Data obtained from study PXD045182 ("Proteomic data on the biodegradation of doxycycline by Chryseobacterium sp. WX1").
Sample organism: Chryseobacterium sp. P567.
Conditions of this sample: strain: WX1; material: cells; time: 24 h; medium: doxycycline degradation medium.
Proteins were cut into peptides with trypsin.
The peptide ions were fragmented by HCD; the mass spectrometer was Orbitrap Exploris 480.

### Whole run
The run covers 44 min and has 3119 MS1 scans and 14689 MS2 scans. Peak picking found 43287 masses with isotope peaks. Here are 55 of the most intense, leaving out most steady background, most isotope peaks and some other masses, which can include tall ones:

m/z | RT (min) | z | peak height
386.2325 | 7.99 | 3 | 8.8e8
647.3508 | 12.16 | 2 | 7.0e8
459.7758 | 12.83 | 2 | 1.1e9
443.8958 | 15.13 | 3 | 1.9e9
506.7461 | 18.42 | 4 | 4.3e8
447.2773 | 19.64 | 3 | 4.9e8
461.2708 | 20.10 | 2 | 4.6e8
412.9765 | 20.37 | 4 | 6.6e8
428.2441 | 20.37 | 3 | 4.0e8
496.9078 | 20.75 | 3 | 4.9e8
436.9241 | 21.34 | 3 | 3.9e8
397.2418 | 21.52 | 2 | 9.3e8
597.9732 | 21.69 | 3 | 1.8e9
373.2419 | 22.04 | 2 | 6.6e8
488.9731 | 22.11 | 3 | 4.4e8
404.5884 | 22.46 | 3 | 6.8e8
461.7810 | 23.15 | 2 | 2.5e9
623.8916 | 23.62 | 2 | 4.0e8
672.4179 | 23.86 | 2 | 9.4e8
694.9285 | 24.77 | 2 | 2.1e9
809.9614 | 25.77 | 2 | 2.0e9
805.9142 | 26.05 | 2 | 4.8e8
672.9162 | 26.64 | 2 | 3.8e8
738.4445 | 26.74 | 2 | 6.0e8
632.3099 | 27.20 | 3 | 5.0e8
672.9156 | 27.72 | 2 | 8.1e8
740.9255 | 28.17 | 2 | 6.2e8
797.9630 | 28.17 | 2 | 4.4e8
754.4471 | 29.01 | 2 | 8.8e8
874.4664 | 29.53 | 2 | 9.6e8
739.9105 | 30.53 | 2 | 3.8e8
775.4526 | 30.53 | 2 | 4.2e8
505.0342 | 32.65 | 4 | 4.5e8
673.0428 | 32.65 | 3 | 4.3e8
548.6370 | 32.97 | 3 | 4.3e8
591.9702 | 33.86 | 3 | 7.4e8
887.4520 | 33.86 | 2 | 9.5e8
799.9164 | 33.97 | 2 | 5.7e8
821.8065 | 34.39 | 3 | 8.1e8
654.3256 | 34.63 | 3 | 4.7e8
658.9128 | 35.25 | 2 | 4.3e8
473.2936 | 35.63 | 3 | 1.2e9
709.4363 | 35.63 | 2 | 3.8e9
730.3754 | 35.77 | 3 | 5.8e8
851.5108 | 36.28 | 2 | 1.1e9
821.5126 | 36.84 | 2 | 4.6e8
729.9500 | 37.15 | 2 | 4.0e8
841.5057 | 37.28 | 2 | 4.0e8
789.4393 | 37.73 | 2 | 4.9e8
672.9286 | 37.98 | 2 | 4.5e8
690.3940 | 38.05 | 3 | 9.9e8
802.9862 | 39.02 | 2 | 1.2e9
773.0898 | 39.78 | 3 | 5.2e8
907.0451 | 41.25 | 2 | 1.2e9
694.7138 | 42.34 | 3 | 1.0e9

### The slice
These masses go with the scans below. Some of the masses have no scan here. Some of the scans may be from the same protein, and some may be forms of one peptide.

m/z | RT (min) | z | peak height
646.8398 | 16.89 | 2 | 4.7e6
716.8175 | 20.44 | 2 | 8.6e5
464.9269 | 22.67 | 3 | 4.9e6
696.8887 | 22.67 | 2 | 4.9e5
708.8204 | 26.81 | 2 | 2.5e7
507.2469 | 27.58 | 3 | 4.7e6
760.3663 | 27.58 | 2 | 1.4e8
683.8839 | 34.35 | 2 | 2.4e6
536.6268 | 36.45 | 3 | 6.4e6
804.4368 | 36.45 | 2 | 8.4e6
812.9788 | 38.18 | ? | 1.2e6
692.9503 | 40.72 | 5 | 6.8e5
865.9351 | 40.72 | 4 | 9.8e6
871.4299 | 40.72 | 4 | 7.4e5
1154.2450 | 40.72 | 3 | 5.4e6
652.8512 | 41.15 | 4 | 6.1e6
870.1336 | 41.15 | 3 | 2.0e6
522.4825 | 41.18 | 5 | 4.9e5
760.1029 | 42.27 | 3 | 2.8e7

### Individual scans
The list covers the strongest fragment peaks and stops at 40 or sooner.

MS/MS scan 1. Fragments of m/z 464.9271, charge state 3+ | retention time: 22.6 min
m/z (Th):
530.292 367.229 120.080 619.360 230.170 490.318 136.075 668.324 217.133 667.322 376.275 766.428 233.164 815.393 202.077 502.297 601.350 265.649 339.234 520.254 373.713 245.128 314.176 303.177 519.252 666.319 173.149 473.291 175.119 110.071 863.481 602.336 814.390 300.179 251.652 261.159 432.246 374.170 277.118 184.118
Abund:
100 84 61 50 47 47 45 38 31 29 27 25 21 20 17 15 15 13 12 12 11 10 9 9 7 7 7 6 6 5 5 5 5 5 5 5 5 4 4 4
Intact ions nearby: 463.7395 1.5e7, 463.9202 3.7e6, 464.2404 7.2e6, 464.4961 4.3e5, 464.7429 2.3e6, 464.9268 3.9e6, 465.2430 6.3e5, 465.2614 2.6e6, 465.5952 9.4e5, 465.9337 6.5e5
Candidates, best first: {"[+229.1629]-HYPFENK[+229.1629]": "99%"}
Source protein: Isoleucine--tRNA ligase (ileS, A0A411DNW4, Chryseobacterium indologenes)
Identified fragments:
110.07  imm H
120.08  imm F
136.08  imm Y
184.12  b1++
217.13  int(PF-CO)
230.17  intact tag
245.13  int(PF)
265.65  b2++
277.12  int(FE)
314.18  b3++
339.23  a1
367.23  b1
374.17  int(PFE)
376.28  y1
432.25  y5++
473.29  y2-NH3
490.32  y2
502.30  a2
530.29  b2
601.35  y3-H2O
602.34  y3-NH3
619.36  y3
766.43  y4
863.48  y5

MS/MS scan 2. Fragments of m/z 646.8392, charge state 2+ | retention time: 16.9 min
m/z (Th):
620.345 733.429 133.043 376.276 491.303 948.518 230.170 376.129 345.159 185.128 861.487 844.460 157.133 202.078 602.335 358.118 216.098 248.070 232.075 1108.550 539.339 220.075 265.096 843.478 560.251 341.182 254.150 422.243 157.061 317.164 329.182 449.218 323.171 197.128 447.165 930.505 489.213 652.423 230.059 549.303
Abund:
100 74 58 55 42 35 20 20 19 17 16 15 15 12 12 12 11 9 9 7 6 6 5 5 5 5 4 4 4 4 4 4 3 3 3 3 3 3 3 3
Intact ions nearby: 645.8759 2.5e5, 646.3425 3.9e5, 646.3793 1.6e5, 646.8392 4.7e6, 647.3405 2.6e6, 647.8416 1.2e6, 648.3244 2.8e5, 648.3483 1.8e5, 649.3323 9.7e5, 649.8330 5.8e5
Candidates, best first: {"LAC[+57.0215]SQIEDK[+229.1629]": "99%"}
Source protein: Acetyl-coenzyme A carboxylase carboxyl transferase subunit alpha (accA, A0A411DHZ3, Chryseobacterium indologenes)
Identified fragments:
133.04  imm C(cam)
157.13  a2
185.13  b2
216.10  int(SQ)
220.08  int(C[+57.0215]S-CO)
230.06  int(C[+57.0215]S-H2O)
230.17  intact tag
232.08  int(AC[+57.0215])
248.07  int(C[+57.0215]S)
317.16  a3
329.18  int(SQI)
345.16  b3
358.12  int(C[+57.0215]SQ-H2O)
376.13  int(C[+57.0215]SQ)
376.28  y1
422.24  y5-H2O++
447.17  int(AC[+57.0215]SQ)
489.21  int(C[+57.0215]SQI)
491.30  y2
560.25  b5
602.34  y3-H2O
620.35  y3
733.43  y4
843.48  y5-H2O
844.46  y5-NH3
861.49  y5
930.51  y6-H2O
948.52  y6
1108.55  y7

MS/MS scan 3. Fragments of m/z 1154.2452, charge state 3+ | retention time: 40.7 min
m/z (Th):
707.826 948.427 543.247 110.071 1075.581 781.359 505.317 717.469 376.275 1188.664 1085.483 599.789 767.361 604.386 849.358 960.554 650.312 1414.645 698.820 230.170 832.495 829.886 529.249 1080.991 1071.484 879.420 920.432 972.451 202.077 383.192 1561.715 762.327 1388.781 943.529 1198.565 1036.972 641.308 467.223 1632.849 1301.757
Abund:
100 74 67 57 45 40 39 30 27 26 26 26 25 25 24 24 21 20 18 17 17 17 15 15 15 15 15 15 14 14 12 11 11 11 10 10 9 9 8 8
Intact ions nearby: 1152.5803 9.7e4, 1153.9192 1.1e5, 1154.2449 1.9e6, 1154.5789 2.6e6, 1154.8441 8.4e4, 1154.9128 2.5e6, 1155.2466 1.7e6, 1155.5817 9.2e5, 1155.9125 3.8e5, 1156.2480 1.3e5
Candidates, best first: {"[+229.1629]-ENC[+57.0215]ESVHLTDFPVADESLIDQDLVEK[+229.1629]": "99%"}
Source protein: a variant or close relative of Isoleucine--tRNA ligase (ileS, A0A411DNW4, Chryseobacterium indologenes)
Identified fragments:
110.07  imm H
230.17  intact tag
376.28  y1
383.19  int(PVAD)
467.22  int(HLTD)
505.32  y2
543.25  b7++
599.79  b8++
604.39  y3
641.31  b9-H2O++
650.31  b9++
698.82  b10-H2O++
707.83  b10++
717.47  y4
762.33  b4
781.36  b11++
829.89  b12++
832.50  y5
849.36  b5
879.42  b13++
920.43  a6
943.53  y6-NH3
948.43  b6
960.55  y6
972.45  b15++
1036.97  b16++
1071.48  b17-H2O++
1075.58  y7
1085.48  b7
1188.66  y8
1198.57  b8
1301.76  y9
1388.78  y10
1414.65  b10
1561.72  b11
1632.85  y12

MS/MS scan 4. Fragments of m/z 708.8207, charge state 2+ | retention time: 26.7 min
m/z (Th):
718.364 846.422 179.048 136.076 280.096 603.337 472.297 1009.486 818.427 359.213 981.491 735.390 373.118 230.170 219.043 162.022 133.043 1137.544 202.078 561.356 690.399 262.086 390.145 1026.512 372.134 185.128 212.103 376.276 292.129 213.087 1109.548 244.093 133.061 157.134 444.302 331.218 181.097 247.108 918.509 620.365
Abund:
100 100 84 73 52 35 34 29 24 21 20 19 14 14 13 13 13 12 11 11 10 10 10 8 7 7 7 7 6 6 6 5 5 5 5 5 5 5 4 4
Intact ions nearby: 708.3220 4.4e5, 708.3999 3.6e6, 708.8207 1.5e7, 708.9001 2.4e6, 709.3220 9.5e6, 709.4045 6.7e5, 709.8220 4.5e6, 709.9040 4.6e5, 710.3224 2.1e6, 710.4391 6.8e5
Candidates, best first: {"[+229.1629]-ELMDQYQTC[+57.0215]": "99%"}
Source protein: Acetyl-coenzyme A carboxylase carboxyl transferase subunit alpha (accA, A0A411DHZ3, Chryseobacterium indologenes)
Identified fragments:
133.04  imm C(cam)
136.08  imm Y
179.05  y1
230.17  intact tag
244.09  int(DQ)
262.09  y2-H2O
280.10  y2
292.13  int(QY)
331.22  a1
359.21  b1
390.15  y3-H2O
444.30  a2
472.30  b2
603.34  b3
718.36  b4
818.43  a5
846.42  b5
981.49  a6
1009.49  b6
1109.55  a7
1137.54  b7

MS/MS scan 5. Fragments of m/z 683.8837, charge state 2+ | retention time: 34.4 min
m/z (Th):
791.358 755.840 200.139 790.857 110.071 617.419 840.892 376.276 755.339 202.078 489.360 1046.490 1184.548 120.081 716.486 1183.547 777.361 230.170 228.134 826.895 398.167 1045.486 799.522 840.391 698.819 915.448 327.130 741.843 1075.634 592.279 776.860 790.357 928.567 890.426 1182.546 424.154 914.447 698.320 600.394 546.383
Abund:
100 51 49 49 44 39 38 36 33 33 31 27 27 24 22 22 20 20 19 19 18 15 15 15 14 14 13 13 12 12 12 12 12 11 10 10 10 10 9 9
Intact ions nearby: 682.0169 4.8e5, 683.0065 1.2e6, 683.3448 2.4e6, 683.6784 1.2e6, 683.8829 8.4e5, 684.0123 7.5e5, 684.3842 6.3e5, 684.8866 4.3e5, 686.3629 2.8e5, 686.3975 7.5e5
Candidates, best first: {"NIFEM[+15.9949]VQLK[+229.1629]": "99%"}
Source protein: Acetyl-coenzyme A carboxylase carboxyl transferase subunit alpha (accA, A0A411DHZ3, Chryseobacterium indologenes)
Identified fragments:
120.08  imm F
200.14  a2
228.13  b2
230.17  intact tag
376.28  y1
424.15  int(FEM[+15.9949])
489.36  y2
600.39  y3-NH3
617.42  y3
716.49  y4
799.52  y5-CH4SO
928.57  y6-CH4SO
1075.63  y7-CH4SO

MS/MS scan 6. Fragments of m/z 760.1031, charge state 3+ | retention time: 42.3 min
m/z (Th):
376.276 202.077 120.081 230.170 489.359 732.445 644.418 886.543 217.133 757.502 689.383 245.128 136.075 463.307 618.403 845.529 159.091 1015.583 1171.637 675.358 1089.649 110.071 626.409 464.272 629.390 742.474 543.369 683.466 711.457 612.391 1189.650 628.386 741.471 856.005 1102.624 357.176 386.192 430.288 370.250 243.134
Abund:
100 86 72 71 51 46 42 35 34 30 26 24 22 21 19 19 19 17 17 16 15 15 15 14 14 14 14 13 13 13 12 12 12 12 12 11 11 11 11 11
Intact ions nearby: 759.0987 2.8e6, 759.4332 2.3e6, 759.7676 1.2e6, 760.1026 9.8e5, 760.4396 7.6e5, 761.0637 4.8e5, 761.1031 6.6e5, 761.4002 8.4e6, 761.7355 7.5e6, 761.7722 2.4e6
Candidates, best first: {"[+229.1629]-ISITLEESSPFLNEIK[+229.1629]": "99%"}
Source protein: Isoleucine--tRNA ligase (ileS, A0A411DNW4, Chryseobacterium indologenes)
Identified fragments:
120.08  imm F
217.13  int(PF-CO)
230.17  intact tag
243.13  int(LE)
245.13  int(PF)
357.18  int(LNE)
376.28  y1
430.29  b2
489.36  y2
543.37  b3
618.40  y3
626.41  b4-H2O
644.42  b4
732.45  y4
757.50  b5
845.53  y5
886.54  b6
1015.58  b7
1089.65  y7
1102.62  b8
1171.64  b9-H2O
1189.65  b9

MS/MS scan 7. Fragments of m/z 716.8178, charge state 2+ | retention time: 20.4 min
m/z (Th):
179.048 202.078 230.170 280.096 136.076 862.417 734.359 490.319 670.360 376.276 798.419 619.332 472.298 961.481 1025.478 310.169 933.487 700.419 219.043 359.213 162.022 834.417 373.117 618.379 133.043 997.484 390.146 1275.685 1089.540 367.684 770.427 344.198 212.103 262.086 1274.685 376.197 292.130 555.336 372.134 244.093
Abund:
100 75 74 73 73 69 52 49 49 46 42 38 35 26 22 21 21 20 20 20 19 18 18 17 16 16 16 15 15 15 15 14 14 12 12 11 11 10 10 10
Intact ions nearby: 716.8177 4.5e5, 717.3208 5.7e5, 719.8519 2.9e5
Relative to scan 4, this peptide measures about 15.99 Da heavier. Shared peaks include that scan's b1, b2, y1 and y2. Moved by the same mass: scan 4's b3 to 619.33, b4 to 734.36, b5 to 862.42, b6 to 1025.48.
Candidates, best first: {"[+229.1629]-ELM[+15.9949]DQYQTC[+57.0215]": "99%"}
Source protein: Acetyl-coenzyme A carboxylase carboxyl transferase subunit alpha (accA, A0A411DHZ3, Chryseobacterium indologenes)
Identified fragments:
133.04  imm C(cam)
136.08  imm Y
179.05  y1
230.17  intact tag
244.09  int(DQ)
262.09  y2-H2O
280.10  y2
292.13  int(QY)
359.21  b1
390.15  y3-H2O
472.30  b2
555.34  b3-CH4SO
619.33  b3
670.36  b4-CH4SO
734.36  b4
798.42  b5-CH4SO
862.42  b5
961.48  b6-CH4SO
997.48  a6
1025.48  b6
1089.54  b7-CH4SO

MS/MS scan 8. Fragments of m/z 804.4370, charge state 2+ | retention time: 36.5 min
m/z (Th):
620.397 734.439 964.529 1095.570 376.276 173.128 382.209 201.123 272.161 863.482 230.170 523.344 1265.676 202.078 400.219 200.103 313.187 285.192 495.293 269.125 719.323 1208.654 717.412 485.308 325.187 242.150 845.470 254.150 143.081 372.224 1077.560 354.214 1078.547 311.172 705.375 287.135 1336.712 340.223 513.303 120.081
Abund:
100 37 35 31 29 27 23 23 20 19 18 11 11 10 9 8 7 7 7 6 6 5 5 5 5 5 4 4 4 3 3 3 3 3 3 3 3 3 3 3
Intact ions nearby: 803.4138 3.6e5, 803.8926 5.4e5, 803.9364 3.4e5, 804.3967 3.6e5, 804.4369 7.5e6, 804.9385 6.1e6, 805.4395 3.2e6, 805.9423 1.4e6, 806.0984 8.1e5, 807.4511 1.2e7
Candidates, best first: {"SIAAGLMTENPFK[+229.1629]": "99%"}
Source protein: Isoleucine--tRNA ligase (ileS, A0A411DNW4, Chryseobacterium indologenes)
Identified fragments:
120.08  imm F
143.08  int(AA)
173.13  a2
200.10  int(AAG)
201.12  b2
230.17  intact tag
242.15  int(AGL)
254.15  b3-H2O
272.16  b3
313.19  int(IAAG)
325.19  b4-H2O
372.22  a5
376.28  y1
382.21  b5-H2O
400.22  b5
485.31  a6
495.29  b6-H2O
513.30  b6
523.34  y2
620.40  y3
717.41  y4-NH3
734.44  y4
845.47  y5-H2O
863.48  y5
964.53  y6
1077.56  y7-H2O
1078.55  y7-NH3
1095.57  y7
1208.65  y8
1265.68  y9
1336.71  y10

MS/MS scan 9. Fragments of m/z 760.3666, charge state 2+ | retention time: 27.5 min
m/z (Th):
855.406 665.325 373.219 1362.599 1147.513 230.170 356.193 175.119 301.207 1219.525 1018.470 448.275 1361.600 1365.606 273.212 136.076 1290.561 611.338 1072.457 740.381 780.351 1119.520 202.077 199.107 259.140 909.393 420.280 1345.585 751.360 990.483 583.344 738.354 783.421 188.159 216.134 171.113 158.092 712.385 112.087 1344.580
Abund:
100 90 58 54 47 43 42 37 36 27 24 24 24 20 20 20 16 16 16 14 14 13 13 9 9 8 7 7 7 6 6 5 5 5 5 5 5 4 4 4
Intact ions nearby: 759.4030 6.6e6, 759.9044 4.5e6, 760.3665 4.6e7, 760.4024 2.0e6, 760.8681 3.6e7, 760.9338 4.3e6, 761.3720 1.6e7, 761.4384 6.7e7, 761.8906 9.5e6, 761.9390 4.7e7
Candidates, best first: {"[+229.1629]-AFYEDYEPTR": "99%"}
Source protein: Isoleucine--tRNA ligase (ileS, A0A411DNW4, Chryseobacterium indologenes)
Identified fragments:
112.09  imm R-NH3
136.08  imm Y
158.09  y1-NH3
171.11  int(PT-CO)
175.12  y1
199.11  int(PT)
230.17  intact tag
259.14  y2-NH3
273.21  a1
301.21  b1
356.19  y3-NH3
373.22  y3
420.28  a2
448.28  b2
583.34  a3
611.34  b3
665.33  y5
712.39  a4
740.38  b4
751.36  p-H2O++
780.35  y6
855.41  b5
909.39  y7
1018.47  b6
1072.46  y8
1119.52  a7
1147.51  b7
1219.53  y9

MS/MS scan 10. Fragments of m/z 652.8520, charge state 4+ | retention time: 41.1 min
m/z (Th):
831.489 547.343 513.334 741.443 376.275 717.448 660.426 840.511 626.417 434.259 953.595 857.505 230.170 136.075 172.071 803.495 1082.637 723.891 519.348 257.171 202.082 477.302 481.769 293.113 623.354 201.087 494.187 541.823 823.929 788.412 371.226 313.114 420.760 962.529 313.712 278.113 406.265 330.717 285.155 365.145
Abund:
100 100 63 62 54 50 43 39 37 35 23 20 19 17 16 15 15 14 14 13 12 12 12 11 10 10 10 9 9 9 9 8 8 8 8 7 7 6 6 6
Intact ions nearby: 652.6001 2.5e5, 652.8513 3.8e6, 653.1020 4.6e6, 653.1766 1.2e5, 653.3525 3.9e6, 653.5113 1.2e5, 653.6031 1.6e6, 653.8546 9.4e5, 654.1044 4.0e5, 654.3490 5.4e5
Candidates, best first: {"[+229.1629]-GFIIGNMAESNYELVDLHK[+229.1629]": "99%"}
Source protein: Isoleucine--tRNA ligase (ileS, A0A411DNW4, Chryseobacterium indologenes)
Identified fragments:
136.08  imm Y
172.07  int(GN)
201.09  int(AE)
202.08  int(SN)
230.17  intact tag
257.17  y2++
278.11  int(NY)
285.16  int(IGN)
293.11  int(YE)
313.71  y3++
365.15  int(SNY)
371.23  y4++
376.28  y1
406.27  a2
420.76  y5++
434.26  b2
477.30  y6++
494.19  int(ESNY)
513.33  y2
519.35  a3
541.82  y7++
547.34  b3
623.35  y8++
626.42  y3
660.43  b4
717.45  b5
723.89  y10++
741.44  y4
788.41  y11++
803.50  a6
823.93  y12++
831.49  b6
840.51  y5
953.60  y6
962.53  b7
1082.64  y7

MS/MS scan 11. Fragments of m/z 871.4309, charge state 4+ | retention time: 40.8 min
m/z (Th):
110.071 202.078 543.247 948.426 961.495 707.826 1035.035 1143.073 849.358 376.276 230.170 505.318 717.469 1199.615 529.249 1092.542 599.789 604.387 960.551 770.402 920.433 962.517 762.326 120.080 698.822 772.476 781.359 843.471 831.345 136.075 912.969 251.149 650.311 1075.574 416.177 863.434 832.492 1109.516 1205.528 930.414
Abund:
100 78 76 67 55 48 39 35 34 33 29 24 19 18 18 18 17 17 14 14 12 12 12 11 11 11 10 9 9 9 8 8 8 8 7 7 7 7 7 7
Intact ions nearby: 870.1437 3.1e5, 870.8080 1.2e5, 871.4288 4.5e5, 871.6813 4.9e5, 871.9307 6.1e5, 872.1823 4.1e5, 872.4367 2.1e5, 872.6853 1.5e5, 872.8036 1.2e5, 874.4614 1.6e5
Compared with scan 3, the neutral mass is about 21.98 Da heavier. The peaks in common include that scan's b11++, y1, y2, y3, y4, y5, y6 and y7.
Candidates, best first: {"[+229.1629]-ENC[+57.0215]ESVHLTDFPVADESLIDQDLVEK[+229.1629] + a sodium ion in place of a proton (+21.982 Da) (site open)": "90%"}
Source protein: a variant or close relative of Isoleucine--tRNA ligase (ileS, A0A411DNW4, Chryseobacterium indologenes)
Identified fragments:
110.07  imm H
120.08  imm F
230.17  intact tag
251.15  int(HL)
376.28  y1
505.32  y2
543.25  b7++
599.79  b8++
604.39  y3
650.31  b9++
698.82  b10-H2O++
707.83  b10++
717.47  y4
762.33  b4
770.40  y11++
781.36  b11++
831.35  b5-H2O
832.49  y5
849.36  b5
863.43  y13++
912.97  y14++
920.43  a6
930.41  b6-H2O
948.43  b6
960.55  y6
961.50  y15++
1035.04  y16++
1075.57  y7
1092.54  y17++
1143.07  y18++
1199.62  y19++

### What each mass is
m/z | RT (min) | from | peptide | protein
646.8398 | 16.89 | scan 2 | LAC[+57.0215]SQIEDK[+229.1629] | accA
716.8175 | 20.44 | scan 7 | [+229.1629]-ELM[+15.9949]DQYQTC[+57.0215] | accA
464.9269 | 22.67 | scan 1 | [+229.1629]-HYPFENK[+229.1629] | ileS
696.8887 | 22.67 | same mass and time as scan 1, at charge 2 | [+229.1629]-HYPFENK[+229.1629] | ileS
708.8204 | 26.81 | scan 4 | [+229.1629]-ELMDQYQTC[+57.0215] | accA
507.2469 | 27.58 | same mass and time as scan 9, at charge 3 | [+229.1629]-AFYEDYEPTR | ileS
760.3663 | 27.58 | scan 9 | [+229.1629]-AFYEDYEPTR | ileS
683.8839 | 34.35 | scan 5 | NIFEM[+15.9949]VQLK[+229.1629] | accA
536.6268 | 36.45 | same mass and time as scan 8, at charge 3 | SIAAGLMTENPFK[+229.1629] | ileS
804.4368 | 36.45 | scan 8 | SIAAGLMTENPFK[+229.1629] | ileS
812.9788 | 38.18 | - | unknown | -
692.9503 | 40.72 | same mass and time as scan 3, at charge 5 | [+229.1629]-ENC[+57.0215]ESVHLTDFPVADESLIDQDLVEK[+229.1629] | a variant or close relative of ileS
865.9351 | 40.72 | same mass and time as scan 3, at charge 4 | [+229.1629]-ENC[+57.0215]ESVHLTDFPVADESLIDQDLVEK[+229.1629] | a variant or close relative of ileS
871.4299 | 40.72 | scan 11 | [+229.1629]-ENC[+57.0215]ESVHLTDFPVADESLIDQDLVEK[+229.1629] and a sodium ion in place of a proton (+21.982 Da), position not fixed by the fragments | a variant or close relative of ileS
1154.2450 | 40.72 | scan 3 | [+229.1629]-ENC[+57.0215]ESVHLTDFPVADESLIDQDLVEK[+229.1629] | a variant or close relative of ileS
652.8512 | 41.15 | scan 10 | [+229.1629]-GFIIGNMAESNYELVDLHK[+229.1629] | ileS
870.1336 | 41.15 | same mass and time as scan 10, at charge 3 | [+229.1629]-GFIIGNMAESNYELVDLHK[+229.1629] | ileS
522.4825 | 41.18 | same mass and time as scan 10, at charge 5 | [+229.1629]-GFIIGNMAESNYELVDLHK[+229.1629] | ileS
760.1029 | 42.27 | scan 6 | [+229.1629]-ISITLEESSPFLNEIK[+229.1629] | ileS

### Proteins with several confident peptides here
- Scans 1, 3, 6, 8, 9, 10 and 11: 6 peptides of Isoleucine--tRNA ligase (ileS, A0A411DNW4, Chryseobacterium indologenes) or of its close relatives.
- Scans 2, 4, 5 and 7: 3 peptides of Acetyl-coenzyme A carboxylase carboxyl transferase subunit alpha (accA, A0A411DHZ3, Chryseobacterium indologenes). These scans cover residues 12-20, 33-41 and 181-189 of its 318 residues.